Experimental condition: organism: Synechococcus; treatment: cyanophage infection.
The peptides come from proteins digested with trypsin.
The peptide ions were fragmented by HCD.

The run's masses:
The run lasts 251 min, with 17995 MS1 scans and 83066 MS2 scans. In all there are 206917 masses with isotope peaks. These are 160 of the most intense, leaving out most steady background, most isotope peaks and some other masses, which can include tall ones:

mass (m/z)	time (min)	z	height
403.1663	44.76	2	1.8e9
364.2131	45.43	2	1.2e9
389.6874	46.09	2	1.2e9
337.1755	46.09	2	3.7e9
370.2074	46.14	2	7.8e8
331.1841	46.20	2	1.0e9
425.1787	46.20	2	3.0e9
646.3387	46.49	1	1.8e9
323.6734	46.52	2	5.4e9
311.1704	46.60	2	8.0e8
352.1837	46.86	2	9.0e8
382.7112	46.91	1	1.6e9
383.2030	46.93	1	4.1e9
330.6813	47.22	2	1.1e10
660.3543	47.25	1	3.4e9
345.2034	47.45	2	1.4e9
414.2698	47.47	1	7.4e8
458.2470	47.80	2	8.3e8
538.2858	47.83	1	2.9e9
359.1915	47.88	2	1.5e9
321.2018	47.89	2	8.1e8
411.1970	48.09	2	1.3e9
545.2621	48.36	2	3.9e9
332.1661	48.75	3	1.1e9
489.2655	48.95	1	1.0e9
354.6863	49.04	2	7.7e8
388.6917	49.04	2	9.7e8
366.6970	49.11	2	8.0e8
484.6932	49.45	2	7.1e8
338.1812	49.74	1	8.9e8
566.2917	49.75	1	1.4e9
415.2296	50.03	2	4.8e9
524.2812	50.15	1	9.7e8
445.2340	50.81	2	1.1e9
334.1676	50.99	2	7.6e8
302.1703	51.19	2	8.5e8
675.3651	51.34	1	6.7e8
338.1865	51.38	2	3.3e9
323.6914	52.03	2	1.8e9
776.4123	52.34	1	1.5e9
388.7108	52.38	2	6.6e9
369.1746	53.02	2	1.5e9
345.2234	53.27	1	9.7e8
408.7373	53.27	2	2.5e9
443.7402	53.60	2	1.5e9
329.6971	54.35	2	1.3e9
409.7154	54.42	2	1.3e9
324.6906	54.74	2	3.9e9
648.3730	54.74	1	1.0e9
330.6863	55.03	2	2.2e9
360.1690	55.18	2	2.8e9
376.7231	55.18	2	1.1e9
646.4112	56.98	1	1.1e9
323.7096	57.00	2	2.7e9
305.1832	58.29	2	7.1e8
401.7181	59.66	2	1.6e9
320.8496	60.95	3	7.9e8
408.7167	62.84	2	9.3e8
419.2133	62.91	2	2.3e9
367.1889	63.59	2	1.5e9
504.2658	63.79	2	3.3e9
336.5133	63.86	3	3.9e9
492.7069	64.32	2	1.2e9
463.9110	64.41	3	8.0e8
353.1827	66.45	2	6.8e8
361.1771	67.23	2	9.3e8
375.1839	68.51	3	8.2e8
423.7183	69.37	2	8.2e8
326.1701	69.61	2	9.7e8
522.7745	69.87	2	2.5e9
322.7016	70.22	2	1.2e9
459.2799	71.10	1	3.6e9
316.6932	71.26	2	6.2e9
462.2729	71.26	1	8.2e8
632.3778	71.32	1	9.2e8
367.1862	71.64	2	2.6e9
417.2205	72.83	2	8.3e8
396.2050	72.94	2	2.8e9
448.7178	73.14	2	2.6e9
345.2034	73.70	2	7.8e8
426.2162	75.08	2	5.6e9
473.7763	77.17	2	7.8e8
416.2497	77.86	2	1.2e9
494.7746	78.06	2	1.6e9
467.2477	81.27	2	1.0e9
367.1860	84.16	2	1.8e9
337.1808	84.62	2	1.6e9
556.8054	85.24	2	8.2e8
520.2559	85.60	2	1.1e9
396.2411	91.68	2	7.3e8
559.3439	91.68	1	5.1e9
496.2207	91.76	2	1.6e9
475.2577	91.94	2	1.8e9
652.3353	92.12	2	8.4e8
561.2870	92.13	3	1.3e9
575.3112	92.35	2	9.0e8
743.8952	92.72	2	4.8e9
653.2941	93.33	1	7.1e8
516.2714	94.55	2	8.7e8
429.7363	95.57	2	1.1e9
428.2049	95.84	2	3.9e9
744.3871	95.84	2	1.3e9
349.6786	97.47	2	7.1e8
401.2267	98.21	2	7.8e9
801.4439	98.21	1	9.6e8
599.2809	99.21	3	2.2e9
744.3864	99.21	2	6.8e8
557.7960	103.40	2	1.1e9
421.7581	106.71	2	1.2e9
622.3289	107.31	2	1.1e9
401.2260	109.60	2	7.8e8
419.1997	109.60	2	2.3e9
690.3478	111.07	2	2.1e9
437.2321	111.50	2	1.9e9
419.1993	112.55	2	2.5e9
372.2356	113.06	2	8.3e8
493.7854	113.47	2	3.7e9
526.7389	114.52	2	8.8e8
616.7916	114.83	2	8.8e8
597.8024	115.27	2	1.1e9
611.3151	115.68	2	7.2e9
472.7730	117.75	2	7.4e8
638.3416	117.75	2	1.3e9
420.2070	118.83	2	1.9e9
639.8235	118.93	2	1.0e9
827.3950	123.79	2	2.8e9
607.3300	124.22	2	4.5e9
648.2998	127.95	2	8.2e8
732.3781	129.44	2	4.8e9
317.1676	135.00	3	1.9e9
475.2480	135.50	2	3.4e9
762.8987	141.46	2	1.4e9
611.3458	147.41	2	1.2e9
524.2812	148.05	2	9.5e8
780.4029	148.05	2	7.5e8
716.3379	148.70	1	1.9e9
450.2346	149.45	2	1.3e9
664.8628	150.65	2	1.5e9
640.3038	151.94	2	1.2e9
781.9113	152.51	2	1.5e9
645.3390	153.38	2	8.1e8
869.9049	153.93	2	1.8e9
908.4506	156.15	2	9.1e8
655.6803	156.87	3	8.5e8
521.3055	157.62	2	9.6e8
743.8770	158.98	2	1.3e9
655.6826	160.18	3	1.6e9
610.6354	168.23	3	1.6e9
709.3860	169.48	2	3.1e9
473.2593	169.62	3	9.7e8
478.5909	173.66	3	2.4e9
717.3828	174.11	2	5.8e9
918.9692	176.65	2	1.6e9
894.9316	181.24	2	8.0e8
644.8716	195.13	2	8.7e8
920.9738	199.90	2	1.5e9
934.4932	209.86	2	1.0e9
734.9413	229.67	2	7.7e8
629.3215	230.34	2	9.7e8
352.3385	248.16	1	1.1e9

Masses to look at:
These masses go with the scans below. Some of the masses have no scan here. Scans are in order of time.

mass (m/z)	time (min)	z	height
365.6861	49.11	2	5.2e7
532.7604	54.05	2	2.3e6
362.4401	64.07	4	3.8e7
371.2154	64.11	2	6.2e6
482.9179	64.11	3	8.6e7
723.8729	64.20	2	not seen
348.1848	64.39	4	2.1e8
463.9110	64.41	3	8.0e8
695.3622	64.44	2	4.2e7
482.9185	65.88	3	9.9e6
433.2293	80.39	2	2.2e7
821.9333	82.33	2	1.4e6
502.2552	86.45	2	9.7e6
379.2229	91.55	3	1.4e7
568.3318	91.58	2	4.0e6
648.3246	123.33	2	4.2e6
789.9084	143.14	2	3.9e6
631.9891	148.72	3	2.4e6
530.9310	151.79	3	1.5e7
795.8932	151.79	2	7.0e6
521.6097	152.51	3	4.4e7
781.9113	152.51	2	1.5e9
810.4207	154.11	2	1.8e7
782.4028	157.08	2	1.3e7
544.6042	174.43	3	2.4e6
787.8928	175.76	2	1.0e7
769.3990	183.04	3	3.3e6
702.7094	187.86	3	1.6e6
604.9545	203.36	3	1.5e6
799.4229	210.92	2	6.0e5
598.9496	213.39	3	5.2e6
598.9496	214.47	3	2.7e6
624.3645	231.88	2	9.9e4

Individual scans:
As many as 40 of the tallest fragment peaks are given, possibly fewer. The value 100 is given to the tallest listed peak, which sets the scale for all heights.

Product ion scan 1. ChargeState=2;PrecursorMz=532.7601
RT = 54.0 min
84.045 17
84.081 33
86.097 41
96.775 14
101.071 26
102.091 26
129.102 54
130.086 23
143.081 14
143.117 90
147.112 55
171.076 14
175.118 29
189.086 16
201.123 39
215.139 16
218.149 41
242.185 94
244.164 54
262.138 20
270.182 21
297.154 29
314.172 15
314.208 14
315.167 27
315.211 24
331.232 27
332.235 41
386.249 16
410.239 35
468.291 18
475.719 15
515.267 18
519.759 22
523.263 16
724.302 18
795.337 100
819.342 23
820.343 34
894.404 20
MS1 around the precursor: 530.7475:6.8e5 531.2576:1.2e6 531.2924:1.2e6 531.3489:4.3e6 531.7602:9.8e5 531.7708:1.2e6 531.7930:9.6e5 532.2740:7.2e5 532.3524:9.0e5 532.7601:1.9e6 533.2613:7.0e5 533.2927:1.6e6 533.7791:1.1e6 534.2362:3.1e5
Assignments: imm. L/I = 86.097 | a1+ = 143.117 | y1+ = 175.118 | a2+ = 242.185 | b2+ = 270.182 | y6+ = 724.302 | y7+ = 795.337 | y8+ = 894.404
Peptide: (+57.02)-LVAC(+57.02)NSTSR
Confidence: 0.80

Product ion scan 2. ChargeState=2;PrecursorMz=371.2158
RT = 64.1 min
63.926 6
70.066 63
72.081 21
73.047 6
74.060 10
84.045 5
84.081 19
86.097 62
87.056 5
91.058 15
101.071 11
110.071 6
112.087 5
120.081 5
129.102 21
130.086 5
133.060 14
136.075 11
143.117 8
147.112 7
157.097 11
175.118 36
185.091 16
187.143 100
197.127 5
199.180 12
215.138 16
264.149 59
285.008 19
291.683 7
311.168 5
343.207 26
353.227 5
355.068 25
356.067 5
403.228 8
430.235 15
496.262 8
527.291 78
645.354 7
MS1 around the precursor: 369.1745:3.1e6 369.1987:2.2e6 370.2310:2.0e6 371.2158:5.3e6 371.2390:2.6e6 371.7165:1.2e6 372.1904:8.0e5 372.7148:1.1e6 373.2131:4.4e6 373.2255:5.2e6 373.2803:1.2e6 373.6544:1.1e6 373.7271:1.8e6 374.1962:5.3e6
Assignments: imm. P = 70.066 | a1+ = 74.060 | imm. L/I = 86.097 | imm. R-NH3 = 112.087 | int. PS-CO = 157.097 | y1+ = 175.118 | int. PS = 185.091 | a2+ = 187.143 | b2-H2O+ = 197.127 | b2+ = 215.138 | y5++ = 264.149 | y3+ = 343.207 | y4+ = 430.235 | y5+ = 527.291
Peptide: TIPSPAR
Confidence: 0.90

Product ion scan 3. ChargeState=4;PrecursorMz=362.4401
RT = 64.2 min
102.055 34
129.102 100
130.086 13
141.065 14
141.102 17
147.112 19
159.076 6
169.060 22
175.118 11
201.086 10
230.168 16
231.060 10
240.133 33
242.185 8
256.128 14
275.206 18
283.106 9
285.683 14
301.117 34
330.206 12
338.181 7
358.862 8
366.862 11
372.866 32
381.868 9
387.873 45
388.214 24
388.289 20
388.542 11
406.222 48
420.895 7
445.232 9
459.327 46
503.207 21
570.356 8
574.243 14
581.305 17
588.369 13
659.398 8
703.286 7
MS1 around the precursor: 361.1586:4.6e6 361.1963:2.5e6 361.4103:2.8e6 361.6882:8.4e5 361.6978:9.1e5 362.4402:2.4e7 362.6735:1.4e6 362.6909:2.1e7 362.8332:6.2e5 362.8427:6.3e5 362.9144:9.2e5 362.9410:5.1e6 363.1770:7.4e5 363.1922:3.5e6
Assignments: a1+ = 102.055 | y1-H2O+ = 129.102 | y1-NH3+ = 130.086 | y1+ = 147.112 | a2+ = 159.076 | b2-H2O+ = 169.060 | int. AE = 201.086 | y4++ = 230.168 | int. DD = 231.060 | int. LK = 242.185 | y2+ = 275.206 | y5-H2O++ = 285.683 | y6++ = 330.206 | y9+++ = 358.862 | y10+++ = 387.873 | y3+ = 388.289 | y11+++ = 420.895 | y8++ = 445.232 | y4+ = 459.327 | int. SK(+57.02)DD = 503.207 | y5-H2O+ = 570.356 | y10++ = 581.305 | y5+ = 588.369 | y6+ = 659.398
Peptide: EGVSK(+57.02)DDAEALKK
Confidence: 0.80
Competing matches: (+57.02)-EGVSKDDAEALKK (0.05)
The peaks do not settle the modification site.

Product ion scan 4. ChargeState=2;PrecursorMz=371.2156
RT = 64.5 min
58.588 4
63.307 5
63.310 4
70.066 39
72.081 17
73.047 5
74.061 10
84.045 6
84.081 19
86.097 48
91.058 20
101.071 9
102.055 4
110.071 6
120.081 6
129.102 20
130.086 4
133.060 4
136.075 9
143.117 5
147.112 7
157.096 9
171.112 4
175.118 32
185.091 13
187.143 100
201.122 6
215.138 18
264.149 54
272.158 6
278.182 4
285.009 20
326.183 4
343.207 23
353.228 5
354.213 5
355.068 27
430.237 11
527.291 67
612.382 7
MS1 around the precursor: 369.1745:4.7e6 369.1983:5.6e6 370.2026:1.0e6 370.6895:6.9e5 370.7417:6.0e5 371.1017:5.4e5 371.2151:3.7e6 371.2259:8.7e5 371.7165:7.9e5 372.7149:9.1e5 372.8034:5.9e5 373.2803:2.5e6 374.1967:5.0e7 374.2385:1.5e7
Same precursor as scan 2 and at about the same time. Recurring here: scan 2's b2+, y1+, y3+, y4+, y5+ and y5++.
Assignments: imm. P = 70.066 | a1+ = 74.061 | imm. L/I = 86.097 | int. PS-CO = 157.096 | y1+ = 175.118 | int. PS = 185.091 | a2+ = 187.143 | b2+ = 215.138 | y5++ = 264.149 | y3-NH3+ = 326.183 | y3+ = 343.207 | y4+ = 430.237 | y5+ = 527.291
Peptide: TIPSPAR
Confidence: 0.90

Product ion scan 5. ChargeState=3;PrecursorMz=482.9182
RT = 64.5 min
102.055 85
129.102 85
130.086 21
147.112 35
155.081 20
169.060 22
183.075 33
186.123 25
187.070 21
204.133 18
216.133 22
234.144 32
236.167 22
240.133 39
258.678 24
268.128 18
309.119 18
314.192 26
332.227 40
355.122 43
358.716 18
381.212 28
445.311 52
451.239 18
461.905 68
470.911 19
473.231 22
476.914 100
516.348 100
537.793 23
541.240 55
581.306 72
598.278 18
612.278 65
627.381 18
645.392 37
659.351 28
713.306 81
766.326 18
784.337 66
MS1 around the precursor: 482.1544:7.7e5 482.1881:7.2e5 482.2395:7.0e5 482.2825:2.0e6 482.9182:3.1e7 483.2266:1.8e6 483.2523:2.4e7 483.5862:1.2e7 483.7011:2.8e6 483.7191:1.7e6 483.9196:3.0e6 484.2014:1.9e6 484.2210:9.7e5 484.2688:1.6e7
Assignments: a1+ = 102.055 | y1-H2O+ = 129.102 | y1-NH3+ = 130.086 | y1+ = 147.112 | b2-H2O+ = 169.060 | b2+ = 187.070 | int. SK = 216.133 | y4++ = 258.678 | b3-H2O+ = 268.128 | y5-H2O++ = 314.192 | y2+ = 332.227 | y6++ = 358.716 | y3+ = 445.311 | p-H2O+++ = 476.914 | y4+ = 516.348 | y9++ = 537.793 | y10++ = 581.306 | b6-H2O+ = 598.278 | y5-H2O+ = 627.381 | y5+ = 645.392 | y12++ = 659.351 | b7-H2O+ = 713.306 | b8-H2O+ = 784.337
Peptide: EGVSKDDAEALK(+57.02)K
Confidence: 0.75

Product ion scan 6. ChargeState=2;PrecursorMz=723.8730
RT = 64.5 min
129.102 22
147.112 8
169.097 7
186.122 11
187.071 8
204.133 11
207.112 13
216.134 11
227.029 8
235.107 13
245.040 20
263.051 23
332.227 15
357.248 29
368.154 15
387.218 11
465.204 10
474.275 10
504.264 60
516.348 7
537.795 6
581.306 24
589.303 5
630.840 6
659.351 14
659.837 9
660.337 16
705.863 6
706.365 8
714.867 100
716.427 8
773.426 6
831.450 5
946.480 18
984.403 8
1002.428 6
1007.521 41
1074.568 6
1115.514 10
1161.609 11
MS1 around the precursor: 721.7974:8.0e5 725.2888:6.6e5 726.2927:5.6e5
Assignments: y1-H2O+ = 129.102 | y1+ = 147.112 | b2+ = 187.071 | int. SK = 216.134 | y2+ = 332.227 | y4+ = 516.348 | y9++ = 537.795 | y10++ = 581.306 | y11++ = 630.840 | y12++ = 659.351 | p-H2O++ = 714.867 | y6+ = 716.427 | y7+ = 831.450 | y8+ = 946.480 | b10+ = 1002.428 | y9+ = 1074.568 | b11+ = 1115.514 | y10+ = 1161.609
Peptide: EGVSKDDAEALK(+57.02)K
Confidence: 0.70

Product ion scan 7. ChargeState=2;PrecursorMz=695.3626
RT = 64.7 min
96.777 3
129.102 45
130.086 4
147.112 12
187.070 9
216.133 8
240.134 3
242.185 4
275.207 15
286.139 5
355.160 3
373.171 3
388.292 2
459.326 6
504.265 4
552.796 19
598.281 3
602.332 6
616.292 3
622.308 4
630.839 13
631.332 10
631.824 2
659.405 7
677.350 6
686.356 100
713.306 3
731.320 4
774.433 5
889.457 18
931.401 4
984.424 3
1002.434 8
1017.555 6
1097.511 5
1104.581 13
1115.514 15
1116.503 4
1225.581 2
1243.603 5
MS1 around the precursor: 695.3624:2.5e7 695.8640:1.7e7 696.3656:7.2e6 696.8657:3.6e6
Assignments: y1-H2O+ = 129.102 | y1-NH3+ = 130.086 | y1+ = 147.112 | b2+ = 187.070 | int. SK = 216.133 | int. LK = 242.185 | y2+ = 275.207 | b3+ = 286.139 | b4-H2O+ = 355.160 | b4+ = 373.171 | y3+ = 388.292 | y4+ = 459.326 | y10++ = 552.796 | b6-H2O+ = 598.281 | y11++ = 602.332 | b6+ = 616.292 | b12++ = 622.308 | y12++ = 630.839 | y6+ = 659.405 | p-H2O++ = 686.356 | b7-H2O+ = 713.306 | b7+ = 731.320 | y7+ = 774.433 | y8+ = 889.457 | b9+ = 931.401 | b10-H2O+ = 984.424 | b10+ = 1002.434 | y9+ = 1017.555 | b11-H2O+ = 1097.511 | y10+ = 1104.581 | b11+ = 1115.514 | b12+ = 1243.603
Peptide: EGVSKDDAEALKK
Confidence: 0.99

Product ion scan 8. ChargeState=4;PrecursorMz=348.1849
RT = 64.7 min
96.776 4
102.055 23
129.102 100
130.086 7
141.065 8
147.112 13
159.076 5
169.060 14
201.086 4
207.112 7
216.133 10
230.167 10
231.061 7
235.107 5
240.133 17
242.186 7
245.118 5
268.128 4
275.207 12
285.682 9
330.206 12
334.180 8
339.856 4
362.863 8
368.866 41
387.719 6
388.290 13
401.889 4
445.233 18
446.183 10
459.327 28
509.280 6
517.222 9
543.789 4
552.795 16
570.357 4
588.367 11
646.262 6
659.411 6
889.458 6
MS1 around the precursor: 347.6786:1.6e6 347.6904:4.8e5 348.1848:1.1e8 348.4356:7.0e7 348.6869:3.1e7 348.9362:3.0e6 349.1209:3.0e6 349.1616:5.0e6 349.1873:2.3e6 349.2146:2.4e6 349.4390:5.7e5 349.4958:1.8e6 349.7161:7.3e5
Same neutral mass as scan 7, in a different charge state and at about the same time. Shared peaks include scan 7's y1+, y2+, y3+, y4+, y6+, y8+ and y10++.
Assignments: a1+ = 102.055 | y1-H2O+ = 129.102 | y1-NH3+ = 130.086 | y1+ = 147.112 | a2+ = 159.076 | b2-H2O+ = 169.060 | int. AE = 201.086 | int. SK = 216.133 | y4++ = 230.167 | int. DD = 231.061 | int. LK = 242.186 | b3-H2O+ = 268.128 | y2+ = 275.207 | y5-H2O++ = 285.682 | y6++ = 330.206 | y9+++ = 339.856 | y10+++ = 368.866 | y7++ = 387.719 | y3+ = 388.290 | y11+++ = 401.889 | y8++ = 445.233 | int. SKDD = 446.183 | y4+ = 459.327 | y9++ = 509.280 | y10-H2O++ = 543.789 | y10++ = 552.795 | y5-H2O+ = 570.357 | y5+ = 588.367 | y6+ = 659.411 | y8+ = 889.458
Peptide: EGVSKDDAEALKK
Confidence: 0.99

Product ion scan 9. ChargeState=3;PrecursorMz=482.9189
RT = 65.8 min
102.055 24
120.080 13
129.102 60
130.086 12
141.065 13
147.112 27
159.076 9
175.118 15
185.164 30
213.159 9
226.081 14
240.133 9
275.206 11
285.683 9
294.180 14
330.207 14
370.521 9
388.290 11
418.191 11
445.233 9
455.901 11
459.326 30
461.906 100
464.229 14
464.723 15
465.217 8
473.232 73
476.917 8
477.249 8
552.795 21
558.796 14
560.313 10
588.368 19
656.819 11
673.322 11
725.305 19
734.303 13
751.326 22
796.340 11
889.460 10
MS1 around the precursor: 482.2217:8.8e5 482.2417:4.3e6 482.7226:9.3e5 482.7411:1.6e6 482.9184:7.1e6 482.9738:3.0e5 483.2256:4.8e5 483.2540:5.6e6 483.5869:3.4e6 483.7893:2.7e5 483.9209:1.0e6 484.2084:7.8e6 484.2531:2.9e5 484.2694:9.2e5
Relative to scan 7, this peptide measures about 57.02 Da heavier. The peaks in common include scan 7's y1+, y2+, y3+, y4+, y8+ and y10++.
Assignments: imm. E = 102.055 | y1-H2O+ = 129.102 | y1-NH3+ = 130.086 | y1+ = 147.112 | a1+ = 159.076 | b2-H2O+ = 226.081 | y2+ = 275.206 | y5-H2O++ = 285.683 | y6++ = 330.207 | y3+ = 388.290 | y8++ = 445.233 | y4+ = 459.326 | p-H2O+++ = 476.917 | p-H2O+++ 13C = 477.249 | y10++ = 552.795 | y5+ = 588.368 | y8+ = 889.460
Peptide: (+57.02)-EGVSKDDAEALKK
Confidence: 0.50
Competing matches: E(+57.02)GVSKDDAEALKK (0.20)
The peaks do not settle the modification site.

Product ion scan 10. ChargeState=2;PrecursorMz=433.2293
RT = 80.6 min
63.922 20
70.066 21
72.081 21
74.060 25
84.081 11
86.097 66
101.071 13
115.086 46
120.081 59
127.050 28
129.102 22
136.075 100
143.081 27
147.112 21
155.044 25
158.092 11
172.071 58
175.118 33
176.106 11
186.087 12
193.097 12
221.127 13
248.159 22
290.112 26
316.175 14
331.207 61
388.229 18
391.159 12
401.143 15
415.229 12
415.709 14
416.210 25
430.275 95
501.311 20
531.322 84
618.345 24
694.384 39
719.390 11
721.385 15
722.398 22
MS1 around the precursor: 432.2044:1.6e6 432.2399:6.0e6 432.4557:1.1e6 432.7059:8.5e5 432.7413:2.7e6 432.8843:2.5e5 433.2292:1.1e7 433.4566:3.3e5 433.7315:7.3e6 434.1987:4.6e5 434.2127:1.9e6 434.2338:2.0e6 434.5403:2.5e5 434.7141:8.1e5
Assignments: imm. V = 72.081 | imm. T = 74.060 | imm. Y = 136.075 | b2-NH3+ = 155.044 | y1-NH3+ = 158.092 | b2+ = 172.071 | y1+ = 175.118 | y3+ = 331.207 | y4+ = 430.275 | y5+ = 531.322 | y6+ = 694.384
Peptide: GNYTVGVR
Confidence: 0.99

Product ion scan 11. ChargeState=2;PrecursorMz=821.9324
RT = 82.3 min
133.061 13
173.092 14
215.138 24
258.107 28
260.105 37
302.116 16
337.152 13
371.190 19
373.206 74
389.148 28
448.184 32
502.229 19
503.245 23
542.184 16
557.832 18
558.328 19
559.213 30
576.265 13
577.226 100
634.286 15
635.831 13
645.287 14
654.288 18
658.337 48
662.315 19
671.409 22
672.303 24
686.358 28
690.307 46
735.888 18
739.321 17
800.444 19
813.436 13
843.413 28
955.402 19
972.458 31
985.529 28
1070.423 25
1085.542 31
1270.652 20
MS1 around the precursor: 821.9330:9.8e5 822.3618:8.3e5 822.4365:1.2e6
Assignments: b2+ = 173.092 | b4+ = 373.206 | b5+ = 558.328 | b12++ = 635.831 | y6+ = 658.337 | b6+ = 671.409 | y12++ = 686.358 | y13++ = 735.888 | b7+ = 800.444 | y8+ = 843.413 | y9+ = 972.458 | b9+ = 985.529 | y10+ = 1085.542 | b12+ = 1270.652
Peptide: TAVTK(+57.02)LEGQPSTPEK
Confidence: 0.75

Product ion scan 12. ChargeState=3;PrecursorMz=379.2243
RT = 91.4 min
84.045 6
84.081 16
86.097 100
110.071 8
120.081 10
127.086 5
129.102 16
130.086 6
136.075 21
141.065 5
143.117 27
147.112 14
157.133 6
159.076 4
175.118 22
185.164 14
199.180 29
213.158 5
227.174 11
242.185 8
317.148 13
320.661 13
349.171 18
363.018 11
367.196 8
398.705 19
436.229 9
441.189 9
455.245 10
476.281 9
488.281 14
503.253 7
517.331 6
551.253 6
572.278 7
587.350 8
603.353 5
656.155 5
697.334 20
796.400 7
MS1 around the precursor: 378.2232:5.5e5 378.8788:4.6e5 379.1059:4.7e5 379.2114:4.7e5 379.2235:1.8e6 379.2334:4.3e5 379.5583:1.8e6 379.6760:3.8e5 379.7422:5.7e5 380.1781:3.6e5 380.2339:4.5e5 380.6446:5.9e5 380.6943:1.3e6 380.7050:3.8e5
Assignments: imm. E-H2O = 84.045 | imm. L/I = 86.097 | imm. H = 110.071 | y1+ = 175.118 | int. IV-CO = 185.164 | a2+ = 199.180 | int. IV = 213.158 | b2+ = 227.174 | y5++ = 320.661 | y6++ = 349.171 | y7++ = 398.705 | y8++ = 455.245 | y4+ = 503.253 | y6+ = 697.334 | y7+ = 796.400
Peptide: LLIVGHQAER
Confidence: 0.99

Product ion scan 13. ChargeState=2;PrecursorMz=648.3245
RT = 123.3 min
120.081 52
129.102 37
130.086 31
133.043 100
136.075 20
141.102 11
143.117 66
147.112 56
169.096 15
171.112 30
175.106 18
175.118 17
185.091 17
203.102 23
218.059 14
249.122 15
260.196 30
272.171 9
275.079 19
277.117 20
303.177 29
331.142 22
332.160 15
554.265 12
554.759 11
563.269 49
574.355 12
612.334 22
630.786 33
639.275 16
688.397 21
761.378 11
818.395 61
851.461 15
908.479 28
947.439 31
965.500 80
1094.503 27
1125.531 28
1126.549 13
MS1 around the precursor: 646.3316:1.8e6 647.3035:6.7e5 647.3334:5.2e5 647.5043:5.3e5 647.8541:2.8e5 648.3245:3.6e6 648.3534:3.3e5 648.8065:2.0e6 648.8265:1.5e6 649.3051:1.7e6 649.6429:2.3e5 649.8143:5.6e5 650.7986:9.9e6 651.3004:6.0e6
Assignments: y1-H2O+ = 129.102 | y1-NH3+ = 130.086 | imm. C(cam) = 133.043 | imm. Y = 136.075 | a2+ = 143.117 | y1+ = 147.112 | b2+ = 171.112 | int. C(+57.02)G = 218.059 | y2+ = 260.196 | int. C(+57.02)GG = 275.079 | b3+ = 331.142 | y10-H2O++ = 554.265 | y10-NH3++ = 554.759 | y10++ = 563.269 | y5+ = 574.355 | y6+ = 688.397 | y7+ = 851.461 | y8+ = 908.479 | y9+ = 965.500 | y10+ = 1125.531
Peptide: GLC(+57.02)GGYNTNVIK
Confidence: 0.50
Competing matches: GLC(+57.02)GGYNSNIIK (0.40)
The fragments do not clearly separate these candidates.

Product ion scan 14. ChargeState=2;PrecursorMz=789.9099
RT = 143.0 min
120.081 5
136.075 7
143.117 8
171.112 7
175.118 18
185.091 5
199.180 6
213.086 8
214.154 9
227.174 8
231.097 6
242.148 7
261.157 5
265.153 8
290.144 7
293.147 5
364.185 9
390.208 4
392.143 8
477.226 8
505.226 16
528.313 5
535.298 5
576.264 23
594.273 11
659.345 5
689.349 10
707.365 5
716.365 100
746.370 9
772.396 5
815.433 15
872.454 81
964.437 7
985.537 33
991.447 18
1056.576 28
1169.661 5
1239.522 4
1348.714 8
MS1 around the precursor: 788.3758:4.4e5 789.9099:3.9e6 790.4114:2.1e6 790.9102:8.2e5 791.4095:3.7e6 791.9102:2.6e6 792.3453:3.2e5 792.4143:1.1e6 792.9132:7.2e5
Assignments: no ion series assigned
Peptide: unidentified

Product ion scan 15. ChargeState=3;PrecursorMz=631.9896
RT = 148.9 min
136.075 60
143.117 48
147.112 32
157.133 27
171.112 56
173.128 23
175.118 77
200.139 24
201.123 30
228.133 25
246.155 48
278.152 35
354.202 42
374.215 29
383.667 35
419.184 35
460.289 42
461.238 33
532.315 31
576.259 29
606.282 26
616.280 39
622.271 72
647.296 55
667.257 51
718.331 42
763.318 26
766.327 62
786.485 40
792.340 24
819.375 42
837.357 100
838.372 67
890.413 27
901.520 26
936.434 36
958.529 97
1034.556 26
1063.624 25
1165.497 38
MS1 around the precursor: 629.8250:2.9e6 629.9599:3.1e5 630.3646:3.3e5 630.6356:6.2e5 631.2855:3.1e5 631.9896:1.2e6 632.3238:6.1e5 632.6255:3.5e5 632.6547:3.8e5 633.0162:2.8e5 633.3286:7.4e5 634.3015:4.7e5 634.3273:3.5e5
Assignments: y1+ = 175.118 | int. GVA = 228.133 | b7++ = 383.667 | b8++ = 419.184 | y4+ = 460.289 | b6+ = 667.257 | b7+ = 766.327 | y8+ = 786.485 | b8+ = 837.357 | y9+ = 901.520 | b9+ = 936.434 | y10+ = 958.529 | b12+ = 1165.497
Peptide: HTNPC(+57.02)GVAVGDGVGIALTR
Confidence: 0.99

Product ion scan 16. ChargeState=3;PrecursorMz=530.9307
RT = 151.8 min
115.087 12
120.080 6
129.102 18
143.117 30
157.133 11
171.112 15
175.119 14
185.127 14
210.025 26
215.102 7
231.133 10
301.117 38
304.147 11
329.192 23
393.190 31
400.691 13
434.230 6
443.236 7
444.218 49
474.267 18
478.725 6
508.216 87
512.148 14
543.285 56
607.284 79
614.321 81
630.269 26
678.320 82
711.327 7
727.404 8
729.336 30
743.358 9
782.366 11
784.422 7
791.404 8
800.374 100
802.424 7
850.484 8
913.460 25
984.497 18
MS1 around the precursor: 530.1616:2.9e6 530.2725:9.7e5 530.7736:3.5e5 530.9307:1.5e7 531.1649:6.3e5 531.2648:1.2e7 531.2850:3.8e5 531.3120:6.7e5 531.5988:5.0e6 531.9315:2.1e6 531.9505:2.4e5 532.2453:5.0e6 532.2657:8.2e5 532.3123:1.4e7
Assignments: a2+ = 143.117 | int. AL-CO = 157.133 | b2+ = 171.112 | y1+ = 175.119 | int. AL = 185.127 | int. VD = 215.102 | y5++ = 304.147 | y3-CH4SO+ = 329.192 | y3+ = 393.190 | b8++ = 400.691 | y4-CH4SO+ = 444.218 | y4+ = 508.216 | y5-CH4SO+ = 543.285 | y5+ = 607.284 | y6-CH4SO+ = 614.321 | y6+ = 678.320 | b7-H2O+ = 711.327 | y7-CH4SO+ = 727.404 | b7+ = 729.336 | b8-H2O+ = 782.366 | y7+ = 791.404 | b8+ = 800.374 | b9+ = 913.460 | b10+ = 984.497
Peptide: GLKDEADALAVDAM(+15.99)R
Confidence: 0.99

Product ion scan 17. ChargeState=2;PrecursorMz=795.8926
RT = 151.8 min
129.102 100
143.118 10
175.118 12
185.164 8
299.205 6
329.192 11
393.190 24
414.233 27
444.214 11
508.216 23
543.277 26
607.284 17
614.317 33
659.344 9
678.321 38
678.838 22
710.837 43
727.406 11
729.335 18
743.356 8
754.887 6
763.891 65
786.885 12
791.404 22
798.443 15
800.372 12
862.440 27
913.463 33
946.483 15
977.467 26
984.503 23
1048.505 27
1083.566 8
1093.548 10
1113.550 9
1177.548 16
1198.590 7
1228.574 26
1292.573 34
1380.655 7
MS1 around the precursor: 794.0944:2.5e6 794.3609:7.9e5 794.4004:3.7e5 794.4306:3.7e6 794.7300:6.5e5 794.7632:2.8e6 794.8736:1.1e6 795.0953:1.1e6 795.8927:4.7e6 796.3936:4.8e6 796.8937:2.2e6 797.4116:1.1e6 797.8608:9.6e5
Same neutral mass as scan 16, at another charge and at about the same time. The peaks in common include scan 16's b9+, b10+, y1+, y3+, y4+, y5+, y6+ and y7+.
Assignments: a2+ = 143.118 | y1+ = 175.118 | b3+ = 299.205 | y3-CH4SO+ = 329.192 | y3+ = 393.190 | b4+ = 414.233 | y4+ = 508.216 | b5+ = 543.277 | y5+ = 607.284 | b6+ = 614.317 | y6+ = 678.321 | y13-CH4SO++ = 678.838 | y13++ = 710.837 | y7-CH4SO+ = 727.406 | b7+ = 729.335 | p-CH4SO++ = 763.891 | p-H2O++ = 786.885 | y7+ = 791.404 | y8-CH4SO+ = 798.443 | b8+ = 800.372 | y8+ = 862.440 | b9+ = 913.463 | y9+ = 977.467 | b10+ = 984.503 | y10+ = 1048.505 | b11+ = 1083.566 | y11-CH4SO+ = 1113.550 | y11+ = 1177.548 | b12+ = 1198.590 | y12-CH4SO+ = 1228.574 | y12+ = 1292.573
Peptide: GLKDEADALAVDAM(+15.99)R
Confidence: 0.99

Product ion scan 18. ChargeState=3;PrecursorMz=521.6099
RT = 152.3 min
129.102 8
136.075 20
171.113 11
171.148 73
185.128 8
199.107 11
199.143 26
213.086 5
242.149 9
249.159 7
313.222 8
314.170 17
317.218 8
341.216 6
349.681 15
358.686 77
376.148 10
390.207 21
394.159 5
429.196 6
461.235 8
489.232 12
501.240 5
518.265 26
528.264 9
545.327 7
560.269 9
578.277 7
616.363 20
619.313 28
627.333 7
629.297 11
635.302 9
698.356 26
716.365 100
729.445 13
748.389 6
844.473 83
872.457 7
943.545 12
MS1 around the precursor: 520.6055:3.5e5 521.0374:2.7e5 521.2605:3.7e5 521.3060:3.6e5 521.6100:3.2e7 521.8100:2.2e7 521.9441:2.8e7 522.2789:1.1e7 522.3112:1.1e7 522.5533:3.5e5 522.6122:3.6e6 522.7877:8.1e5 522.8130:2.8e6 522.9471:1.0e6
Assignments: imm. Y = 136.075 | int. LG = 171.113 | int. IA = 185.128 | int. PT = 199.107 | b2-H2O+ = 213.086 | int. ALG = 242.149 | int. ALGV = 341.216 | y7-H2O++ = 349.681 | y7++ = 358.686 | b3-H2O+ = 376.148 | y4+ = 390.207 | b3+ = 394.159 | b4-H2O+ = 489.232 | y5-NH3+ = 501.240 | y5+ = 518.265 | b5-H2O+ = 560.269 | b5+ = 578.277 | y6+ = 619.313 | y7-H2O+ = 698.356 | y7+ = 716.365 | b7+ = 748.389 | y9+ = 872.457
Peptide: ETYIALGVPTQSAGR
Confidence: 0.99
Probably co-isolated: VVDLAEVVAK (2+, m/z 521.81): b2+ = 199.143 | b3+ = 314.170 | y3+ = 317.218 | y5+ = 545.327 | y6+ = 616.363 | b6+ = 627.333 | y7+ = 729.445 | y8+ = 844.473 | y9+ = 943.545

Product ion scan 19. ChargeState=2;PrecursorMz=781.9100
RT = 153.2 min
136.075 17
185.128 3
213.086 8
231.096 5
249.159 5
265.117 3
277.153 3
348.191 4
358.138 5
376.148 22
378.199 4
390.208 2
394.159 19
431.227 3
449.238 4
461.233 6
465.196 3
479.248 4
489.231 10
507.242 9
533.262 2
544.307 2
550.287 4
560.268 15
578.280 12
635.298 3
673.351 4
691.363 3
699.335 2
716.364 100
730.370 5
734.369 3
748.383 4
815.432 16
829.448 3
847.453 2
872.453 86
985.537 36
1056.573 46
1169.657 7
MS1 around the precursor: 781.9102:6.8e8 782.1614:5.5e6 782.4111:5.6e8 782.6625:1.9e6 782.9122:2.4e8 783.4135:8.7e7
Same neutral mass as scan 18, in a different charge state. Recurring here: scan 18's b3+, b5+, b7+, y4+, y7+ and y9+.
Assignments: imm. Y = 136.075 | int. IA = 185.128 | b2-H2O+ = 213.086 | b2+ = 231.096 | int. YI-CO = 249.159 | int. TY = 265.117 | int. YI = 277.153 | int. YIA = 348.191 | b3-H2O+ = 376.148 | int. TYI = 378.199 | y4+ = 390.208 | b3+ = 394.159 | int. TYIA = 449.238 | a4+ = 479.248 | b4-H2O+ = 489.231 | b4+ = 507.242 | a5+ = 550.287 | b5-H2O+ = 560.268 | b5+ = 578.280 | b6-H2O+ = 673.351 | b6+ = 691.363 | y7-NH3+ = 699.335 | y7+ = 716.364 | b7-H2O+ = 730.370 | b7+ = 748.383 | y8+ = 815.432 | b8-H2O+ = 829.448 | b8+ = 847.453 | y9+ = 872.453 | y10+ = 985.537 | y11+ = 1056.573 | y12+ = 1169.657
Peptide: ETYIALGVPTQSAGR
Confidence: 0.99

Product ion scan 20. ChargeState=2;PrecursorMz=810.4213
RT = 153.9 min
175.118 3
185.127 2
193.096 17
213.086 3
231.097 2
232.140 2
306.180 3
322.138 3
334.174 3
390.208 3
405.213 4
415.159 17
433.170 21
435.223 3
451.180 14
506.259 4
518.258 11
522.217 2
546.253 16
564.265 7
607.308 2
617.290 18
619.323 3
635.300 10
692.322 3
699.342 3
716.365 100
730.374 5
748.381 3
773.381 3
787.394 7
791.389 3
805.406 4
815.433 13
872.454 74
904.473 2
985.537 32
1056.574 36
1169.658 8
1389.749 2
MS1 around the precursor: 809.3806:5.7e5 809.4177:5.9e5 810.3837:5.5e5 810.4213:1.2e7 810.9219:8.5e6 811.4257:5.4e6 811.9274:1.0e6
Assignments: no ion series assigned
Peptide: none found

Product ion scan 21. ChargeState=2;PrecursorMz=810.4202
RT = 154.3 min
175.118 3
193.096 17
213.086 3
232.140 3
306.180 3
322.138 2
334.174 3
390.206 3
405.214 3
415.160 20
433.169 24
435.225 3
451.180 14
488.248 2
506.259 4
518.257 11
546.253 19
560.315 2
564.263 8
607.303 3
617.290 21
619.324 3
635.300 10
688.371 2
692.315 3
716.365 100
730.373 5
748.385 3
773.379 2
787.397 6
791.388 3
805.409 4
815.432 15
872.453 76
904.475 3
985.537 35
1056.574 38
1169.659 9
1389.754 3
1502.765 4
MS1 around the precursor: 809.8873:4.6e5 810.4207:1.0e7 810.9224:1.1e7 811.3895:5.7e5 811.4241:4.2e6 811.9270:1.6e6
Assignments: no ion series assigned
Peptide: no reliable match

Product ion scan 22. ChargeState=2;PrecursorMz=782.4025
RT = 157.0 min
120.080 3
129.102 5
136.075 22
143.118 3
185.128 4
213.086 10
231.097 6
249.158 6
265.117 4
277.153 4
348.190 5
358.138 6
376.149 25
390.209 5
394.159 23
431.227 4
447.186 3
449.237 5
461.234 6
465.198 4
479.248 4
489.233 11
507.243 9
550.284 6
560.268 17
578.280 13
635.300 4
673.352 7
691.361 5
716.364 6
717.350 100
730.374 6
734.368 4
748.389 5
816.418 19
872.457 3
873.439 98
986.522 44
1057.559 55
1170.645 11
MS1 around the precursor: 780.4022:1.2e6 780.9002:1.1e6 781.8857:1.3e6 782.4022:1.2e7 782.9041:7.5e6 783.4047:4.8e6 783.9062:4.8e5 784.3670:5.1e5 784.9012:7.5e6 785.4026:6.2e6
Relative to scan 18, this peptide measures about 0.98 Da heavier. The peaks in common include that scan's b3+, b5+, b7+ and y4+. Shifted by that mass: scan 18's y7+ to 717.350, y9+ to 873.439.
Assignments: imm. Y = 136.075 | int. IA = 185.128 | b2-H2O+ = 213.086 | b2+ = 231.097 | int. YI-CO = 249.158 | int. TY = 265.117 | int. YI = 277.153 | int. YIA = 348.190 | b3-H2O+ = 376.149 | y4+ = 390.209 | b3+ = 394.159 | int. TYIA = 449.237 | a4+ = 479.248 | b4-H2O+ = 489.233 | b4+ = 507.243 | a5+ = 550.284 | b5-H2O+ = 560.268 | b5+ = 578.280 | b6-H2O+ = 673.352 | b6+ = 691.361 | y7+ = 717.350 | b7-H2O+ = 730.374 | b7+ = 748.389 | y8+ = 816.418 | y9+ = 873.439 | y10+ = 986.522 | y11+ = 1057.559 | y12+ = 1170.645
Peptide: ETYIALGVPTQ(+0.98)SAGR
Confidence: 0.95

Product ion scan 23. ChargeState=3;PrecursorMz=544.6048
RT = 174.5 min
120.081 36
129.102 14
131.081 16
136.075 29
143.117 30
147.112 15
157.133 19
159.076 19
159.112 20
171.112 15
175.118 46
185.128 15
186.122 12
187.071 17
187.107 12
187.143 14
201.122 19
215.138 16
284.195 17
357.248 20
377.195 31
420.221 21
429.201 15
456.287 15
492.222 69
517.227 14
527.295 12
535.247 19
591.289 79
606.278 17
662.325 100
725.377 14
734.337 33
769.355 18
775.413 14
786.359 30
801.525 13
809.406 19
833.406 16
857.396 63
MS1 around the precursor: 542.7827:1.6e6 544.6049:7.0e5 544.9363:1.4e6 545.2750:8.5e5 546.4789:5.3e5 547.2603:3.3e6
Assignments: a2+ = 143.117 | int. AL-CO = 157.133 | int. AD-CO = 159.076 | b2+ = 171.112 | y1+ = 175.118 | int. AL = 185.128 | int. AD = 187.071 | int. LAV = 284.195 | y3+ = 377.195 | b8++ = 429.201 | y4+ = 492.222 | y5+ = 591.289 | y6+ = 662.325 | y7+ = 775.413 | b7+ = 786.359 | b8+ = 857.396
Peptide: GLK(+57.02)DEADALAVDAMR
Confidence: 0.40
Competing matches: GLKDE(+57.02)ADALAVDAMR (0.10); GLKDEAD(+57.02)ALAVDAMR (0.10); GLKD(+57.02)EADALAVDAMR (0.10)
The peaks do not settle the modification site.

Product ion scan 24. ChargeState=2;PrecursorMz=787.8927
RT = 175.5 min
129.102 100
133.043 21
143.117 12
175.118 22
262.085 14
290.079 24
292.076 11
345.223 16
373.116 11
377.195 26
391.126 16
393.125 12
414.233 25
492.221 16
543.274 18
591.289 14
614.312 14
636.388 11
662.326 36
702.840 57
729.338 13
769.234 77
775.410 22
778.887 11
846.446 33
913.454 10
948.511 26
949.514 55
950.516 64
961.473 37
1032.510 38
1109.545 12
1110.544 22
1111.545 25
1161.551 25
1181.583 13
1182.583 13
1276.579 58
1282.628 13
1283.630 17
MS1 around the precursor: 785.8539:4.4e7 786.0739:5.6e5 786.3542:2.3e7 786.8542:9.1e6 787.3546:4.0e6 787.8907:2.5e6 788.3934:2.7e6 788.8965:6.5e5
Compared with scan 16, the neutral mass is about 16.00 Da lighter. Shared peaks include that scan's b7+, b9+ and y1+. Shifted by that mass: that scan's y3+ to 377.195, y4+ to 492.221, y5+ to 591.289, y6+ to 662.326, y7+ to 775.410.
Assignments: a2+ = 143.117 | y1+ = 175.118 | y3+ = 377.195 | b4+ = 414.233 | y4+ = 492.221 | b5+ = 543.274 | y5+ = 591.289 | b6+ = 614.312 | y6+ = 662.326 | y13++ = 702.840 | b7+ = 729.338 | y7+ = 775.410 | p-H2O++ = 778.887 | y8+ = 846.446 | b9+ = 913.454 | y9+ = 961.473 | y10+ = 1032.510 | y11+ = 1161.551 | y12+ = 1276.579
Peptide: GLKDEADALAVDAMR
Confidence: 0.99

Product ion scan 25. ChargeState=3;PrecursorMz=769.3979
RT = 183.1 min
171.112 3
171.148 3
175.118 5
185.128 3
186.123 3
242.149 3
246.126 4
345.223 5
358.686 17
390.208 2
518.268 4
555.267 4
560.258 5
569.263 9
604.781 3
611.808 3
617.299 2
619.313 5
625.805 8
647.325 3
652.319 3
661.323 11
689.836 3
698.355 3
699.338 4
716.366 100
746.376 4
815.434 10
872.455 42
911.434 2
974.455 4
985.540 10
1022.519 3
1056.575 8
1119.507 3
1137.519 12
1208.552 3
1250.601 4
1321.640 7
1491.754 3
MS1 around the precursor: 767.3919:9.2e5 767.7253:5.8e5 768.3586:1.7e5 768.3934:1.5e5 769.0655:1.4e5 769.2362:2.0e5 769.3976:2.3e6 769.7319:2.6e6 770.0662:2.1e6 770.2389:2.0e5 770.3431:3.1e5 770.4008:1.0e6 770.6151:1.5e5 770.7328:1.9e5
Relative to scan 18, this peptide measures about 743.36 Da heavier. The peaks in common include that scan's y4+, y5+, y6+, y7+, y7++ and y9+. Shifted by that mass: scan 18's b3+ to 1137.519 (b9+ here), b5+ to 1321.640 (b11+ here), b7+ to 1491.754 (b13+ here).
Assignments: int. GL = 171.112 | y1+ = 175.118 | int. IA = 185.128 | int. ALG = 242.149 | a2+ = 246.126 | y7++ = 358.686 | y4+ = 390.208 | y5+ = 518.268 | b9-H2O++ = 560.258 | b9++ = 569.263 | y6+ = 619.313 | b10++ = 625.805 | b11-H2O++ = 652.319 | b11++ = 661.323 | y7-H2O+ = 698.355 | y7-NH3+ = 699.338 | y7+ = 716.366 | b13++ = 746.376 | y8+ = 815.434 | y9+ = 872.455 | b8+ = 974.455 | y10+ = 985.540 | y11+ = 1056.575 | b9-H2O+ = 1119.507 | b9+ = 1137.519 | b10+ = 1250.601 | b11+ = 1321.640 | b13+ = 1491.754
Peptide: C(+57.02)LNGLK(+58.01)ETYIALGVPTQSAGR
Confidence: 0.65

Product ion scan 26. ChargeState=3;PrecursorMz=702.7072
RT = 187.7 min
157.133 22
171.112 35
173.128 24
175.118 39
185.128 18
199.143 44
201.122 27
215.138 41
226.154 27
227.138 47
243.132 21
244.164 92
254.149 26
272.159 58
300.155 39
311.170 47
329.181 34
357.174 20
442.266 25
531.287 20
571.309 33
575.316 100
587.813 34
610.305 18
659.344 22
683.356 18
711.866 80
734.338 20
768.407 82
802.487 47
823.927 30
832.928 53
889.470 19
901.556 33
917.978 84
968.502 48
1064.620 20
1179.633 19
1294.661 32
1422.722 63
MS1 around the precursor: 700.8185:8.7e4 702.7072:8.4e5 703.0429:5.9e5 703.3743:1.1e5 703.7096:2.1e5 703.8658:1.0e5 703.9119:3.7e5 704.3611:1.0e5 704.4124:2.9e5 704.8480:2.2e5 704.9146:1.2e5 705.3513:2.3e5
Assignments: b1+ = 171.112 | int. VV = 199.143 | int. LE-CO = 215.138 | y2-H2O+ = 226.154 | y2-NH3+ = 227.138 | int. LE = 243.132 | y2+ = 244.164 | b2-H2O+ = 254.149 | b2+ = 272.159 | int. GLE = 300.155 | b3-H2O+ = 311.170 | b3+ = 329.181 | int. LGAD = 357.174 | b4+ = 442.266 | b5+ = 571.309 | y5+ = 575.316 | y12++ = 683.356 | y13++ = 711.866 | y14++ = 768.407 | y7+ = 802.487 | y15-H2O++ = 823.927 | y15++ = 832.928 | y16++ = 889.470 | y8+ = 901.556 | y17++ = 917.978 | y18++ = 968.502 | y9+ = 1064.620 | y10+ = 1179.633 | y11+ = 1294.661 | y13+ = 1422.722
Peptide: (+57.02)-ITGLELGADDYVVKPFSPK
Confidence: 0.85

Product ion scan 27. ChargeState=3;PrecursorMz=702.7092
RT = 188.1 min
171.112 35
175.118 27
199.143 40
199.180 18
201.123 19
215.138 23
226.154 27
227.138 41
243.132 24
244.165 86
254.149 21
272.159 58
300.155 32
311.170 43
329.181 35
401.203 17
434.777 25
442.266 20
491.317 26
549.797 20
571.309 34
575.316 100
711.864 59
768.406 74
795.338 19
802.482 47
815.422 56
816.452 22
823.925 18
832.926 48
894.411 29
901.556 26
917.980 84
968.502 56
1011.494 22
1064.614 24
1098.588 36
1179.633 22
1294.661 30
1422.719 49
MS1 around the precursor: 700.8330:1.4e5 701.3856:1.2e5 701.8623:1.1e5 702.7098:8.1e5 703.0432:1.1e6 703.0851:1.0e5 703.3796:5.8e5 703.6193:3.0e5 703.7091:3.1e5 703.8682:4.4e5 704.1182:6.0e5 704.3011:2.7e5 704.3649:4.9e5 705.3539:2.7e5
Same precursor as scan 26 and at about the same time. Shared peaks include that scan's y10+, y11+, y13+, y13++, y14++, y15++, y17++ and y18++.
Assignments: b1+ = 171.112 | int. VV = 199.143 | int. LE-CO = 215.138 | y2-H2O+ = 226.154 | y2-NH3+ = 227.138 | int. LE = 243.132 | y2+ = 244.165 | b2-H2O+ = 254.149 | b2+ = 272.159 | int. GLE = 300.155 | b3-H2O+ = 311.170 | b3+ = 329.181 | int. TGLE = 401.203 | b4+ = 442.266 | b5+ = 571.309 | y5+ = 575.316 | y13++ = 711.864 | y14++ = 768.406 | y7+ = 802.482 | y15-H2O++ = 823.925 | y15++ = 832.926 | y17++ = 917.980 | y18++ = 968.502 | y9+ = 1064.614 | y10+ = 1179.633 | y11+ = 1294.661 | y13+ = 1422.719
Peptide: (+57.02)-ITGLELGADDYVVKPFSPK
Confidence: 0.90

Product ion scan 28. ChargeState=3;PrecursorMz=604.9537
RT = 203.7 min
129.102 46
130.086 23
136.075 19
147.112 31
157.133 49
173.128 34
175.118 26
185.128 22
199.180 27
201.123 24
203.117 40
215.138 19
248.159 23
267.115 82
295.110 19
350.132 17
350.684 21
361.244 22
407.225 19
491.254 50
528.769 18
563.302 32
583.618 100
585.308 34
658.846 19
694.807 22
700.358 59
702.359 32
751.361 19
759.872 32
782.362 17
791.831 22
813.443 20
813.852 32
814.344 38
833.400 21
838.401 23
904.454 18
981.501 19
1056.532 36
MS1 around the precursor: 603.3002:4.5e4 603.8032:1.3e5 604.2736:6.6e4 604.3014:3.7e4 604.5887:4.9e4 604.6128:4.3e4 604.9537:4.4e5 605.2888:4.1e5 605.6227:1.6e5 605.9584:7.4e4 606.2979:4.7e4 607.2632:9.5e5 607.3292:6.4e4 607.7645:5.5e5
Assignments: y1-H2O+ = 129.102 | y1-NH3+ = 130.086 | y1+ = 147.112 | int. IT = 215.138 | y2+ = 248.159 | a2+ = 267.115 | b2+ = 295.110 | int. FDS = 350.132 | y6++ = 350.684 | y3+ = 361.244 | y7++ = 407.225 | y9++ = 528.769 | y5+ = 563.302 | p-CH4SO+++ = 583.618 | y10++ = 585.308 | y11++ = 658.846 | y6+ = 700.358 | y12++ = 702.359 | y13-NH3++ = 751.361 | y13++ = 759.872 | y7+ = 813.443 | y14++ = 833.400 | y9+ = 1056.532
Peptide: M(+15.99)FDSFLNELHSDITK
Confidence: 0.99

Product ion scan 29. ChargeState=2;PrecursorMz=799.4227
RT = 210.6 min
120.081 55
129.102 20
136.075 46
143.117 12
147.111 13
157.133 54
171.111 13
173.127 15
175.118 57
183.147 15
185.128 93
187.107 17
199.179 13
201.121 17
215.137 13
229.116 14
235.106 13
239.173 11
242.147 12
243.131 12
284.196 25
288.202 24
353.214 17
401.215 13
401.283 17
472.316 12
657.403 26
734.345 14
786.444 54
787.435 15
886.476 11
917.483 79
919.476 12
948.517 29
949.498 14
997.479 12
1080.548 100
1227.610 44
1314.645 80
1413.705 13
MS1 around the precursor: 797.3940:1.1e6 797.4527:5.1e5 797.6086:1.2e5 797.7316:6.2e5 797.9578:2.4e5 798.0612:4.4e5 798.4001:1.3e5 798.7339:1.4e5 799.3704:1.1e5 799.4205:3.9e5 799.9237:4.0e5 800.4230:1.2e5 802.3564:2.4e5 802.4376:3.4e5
Assignments: imm. F = 120.081 | imm. Y = 136.075 | a2+ = 157.133 | y1+ = 175.118 | b2+ = 185.128 | int. VS = 187.107 | int. SF = 235.106 | b3+ = 284.196 | y2+ = 288.202 | b4-H2O+ = 353.214 | y3+ = 401.283 | y6+ = 657.403 | y7+ = 786.444 | y8+ = 917.483 | y9+ = 1080.548 | y10+ = 1227.610 | y11+ = 1314.645 | y12+ = 1413.705
Peptide: ALVSFYMENAAIIR
Confidence: 0.99

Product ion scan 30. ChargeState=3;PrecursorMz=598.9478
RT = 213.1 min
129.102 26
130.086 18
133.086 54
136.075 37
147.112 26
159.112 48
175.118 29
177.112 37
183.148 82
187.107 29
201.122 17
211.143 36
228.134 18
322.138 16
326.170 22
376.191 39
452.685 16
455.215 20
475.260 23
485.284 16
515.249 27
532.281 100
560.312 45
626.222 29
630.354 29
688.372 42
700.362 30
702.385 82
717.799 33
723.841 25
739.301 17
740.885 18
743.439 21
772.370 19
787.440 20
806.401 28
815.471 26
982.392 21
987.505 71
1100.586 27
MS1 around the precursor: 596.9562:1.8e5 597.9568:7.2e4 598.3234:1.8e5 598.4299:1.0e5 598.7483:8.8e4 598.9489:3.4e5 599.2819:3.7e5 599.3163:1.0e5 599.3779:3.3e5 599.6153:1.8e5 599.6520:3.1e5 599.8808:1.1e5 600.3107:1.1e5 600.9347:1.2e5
Assignments: y1-H2O+ = 129.102 | y1-NH3+ = 130.086 | y1+ = 147.112 | b5+ = 626.222 | y6+ = 700.362 | b12++ = 717.799 | b6+ = 739.301 | b8+ = 982.392
Peptide: M(+15.99)FD(-18.01)SFLNELHSDITK
Confidence: 0.15
Competing matches: M(+15.99)FDSFLNE(-18.01)LHSDITK (0.15); M(+15.99)FDS(-18.01)FLNELHSDITK (0.10)
The peaks do not settle the modification site.

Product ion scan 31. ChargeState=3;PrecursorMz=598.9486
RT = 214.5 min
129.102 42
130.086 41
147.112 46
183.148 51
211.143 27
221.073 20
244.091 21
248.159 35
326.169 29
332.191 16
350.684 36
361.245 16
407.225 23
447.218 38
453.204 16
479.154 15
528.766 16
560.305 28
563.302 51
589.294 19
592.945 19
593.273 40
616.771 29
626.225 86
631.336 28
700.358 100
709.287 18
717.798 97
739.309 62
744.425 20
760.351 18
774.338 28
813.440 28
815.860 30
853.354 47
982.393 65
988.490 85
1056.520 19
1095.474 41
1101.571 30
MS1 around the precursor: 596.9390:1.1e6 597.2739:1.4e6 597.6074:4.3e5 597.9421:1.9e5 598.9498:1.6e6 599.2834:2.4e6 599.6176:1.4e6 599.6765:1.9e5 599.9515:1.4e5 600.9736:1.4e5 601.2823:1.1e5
Relative to scan 28, the neutral mass is about 18.02 Da lighter. Shared peaks include scan 28's y3+, y5+, y6+, y6++, y7+, y7++, y9+ and y9++.
Assignments: y1-H2O+ = 129.102 | y1-NH3+ = 130.086 | y1+ = 147.112 | int. NE = 244.091 | y2+ = 248.159 | y6++ = 350.684 | y3+ = 361.245 | y7++ = 407.225 | int. LHSD = 453.204 | b4+ = 479.154 | y9++ = 528.766 | y5+ = 563.302 | p-H2O+++ = 592.945 | p-NH3+++ = 593.273 | b10++ = 616.771 | b5+ = 626.225 | y6+ = 700.358 | b12-NH3++ = 709.287 | b12++ = 717.798 | b6+ = 739.309 | b13++ = 774.338 | y7+ = 813.440 | b14-H2O++ = 815.860 | b7+ = 853.354 | b8+ = 982.393 | y9+ = 1056.520 | b9+ = 1095.474
Peptide: M(+15.99)FD(-18.01)SFLNELHSDITK
Confidence: 0.55
Competing matches: M(+15.99)FDS(-18.01)FLNELHSDITK (0.30)
The peaks do not settle the modification site.

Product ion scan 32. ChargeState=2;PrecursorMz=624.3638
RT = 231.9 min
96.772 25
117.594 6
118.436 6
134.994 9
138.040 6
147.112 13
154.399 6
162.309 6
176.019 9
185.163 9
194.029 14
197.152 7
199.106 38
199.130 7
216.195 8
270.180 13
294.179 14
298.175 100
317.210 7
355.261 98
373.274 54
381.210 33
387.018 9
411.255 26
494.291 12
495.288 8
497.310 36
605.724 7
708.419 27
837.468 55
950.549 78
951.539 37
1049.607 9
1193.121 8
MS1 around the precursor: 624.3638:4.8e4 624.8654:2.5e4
Assignments: y1+ = 147.112 | b2+ = 199.106 | a3+ = 270.180 | y2+ = 294.179 | b3+ = 298.175 | y3+ = 381.210 | b4+ = 411.255 | y4+ = 494.291 | y6+ = 708.419 | y7+ = 837.468 | y8+ = 950.549 | y9+ = 1049.607
Peptide: (+27.99)-AVVLETLLSFK
Confidence: 0.85

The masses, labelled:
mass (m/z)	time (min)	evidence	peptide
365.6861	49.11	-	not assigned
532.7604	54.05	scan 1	(+57.02)-LVAC(+57.02)NSTSR (uncertain)
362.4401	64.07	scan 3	EGVSK(+57.02)DDAEALKK (site uncertain)
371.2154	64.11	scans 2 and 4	TIPSPAR
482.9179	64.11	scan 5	EGVSKDDAEALK(+57.02)K (uncertain)
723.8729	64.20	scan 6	EGVSKDDAEALK(+57.02)K (uncertain)
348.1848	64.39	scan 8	EGVSKDDAEALKK
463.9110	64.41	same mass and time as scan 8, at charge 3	EGVSKDDAEALKK
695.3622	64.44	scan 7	EGVSKDDAEALKK
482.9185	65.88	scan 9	(+57.02)-EGVSKDDAEALKK (uncertain)
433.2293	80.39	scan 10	GNYTVGVR
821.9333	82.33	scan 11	TAVTK(+57.02)LEGQPSTPEK (uncertain)
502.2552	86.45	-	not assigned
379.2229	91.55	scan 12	LLIVGHQAER
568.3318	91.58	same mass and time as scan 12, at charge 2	LLIVGHQAER
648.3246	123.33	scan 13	GLC(+57.02)GGYNTNVIK (only a guess)
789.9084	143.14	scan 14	not assigned
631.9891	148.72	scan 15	HTNPC(+57.02)GVAVGDGVGIALTR
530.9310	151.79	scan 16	GLKDEADALAVDAM(+15.99)R
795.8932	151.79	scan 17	GLKDEADALAVDAM(+15.99)R
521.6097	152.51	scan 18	ETYIALGVPTQSAGR
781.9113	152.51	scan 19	ETYIALGVPTQSAGR
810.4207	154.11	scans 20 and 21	not assigned
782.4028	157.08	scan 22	ETYIALGVPTQ(+0.98)SAGR
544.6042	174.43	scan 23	GLK(+57.02)DEADALAVDAMR (only a guess)
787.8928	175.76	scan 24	GLKDEADALAVDAMR
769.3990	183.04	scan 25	C(+57.02)LNGLK(+58.01)ETYIALGVPTQSAGR (uncertain)
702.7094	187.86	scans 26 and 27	(+57.02)-ITGLELGADDYVVKPFSPK
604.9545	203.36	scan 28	M(+15.99)FDSFLNELHSDITK
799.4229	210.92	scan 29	ALVSFYMENAAIIR
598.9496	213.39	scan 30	M(+15.99)FD(-18.01)SFLNELHSDITK (only a guess)
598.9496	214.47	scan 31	M(+15.99)FD(-18.01)SFLNELHSDITK (site uncertain)
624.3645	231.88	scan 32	(+27.99)-AVVLETLLSFK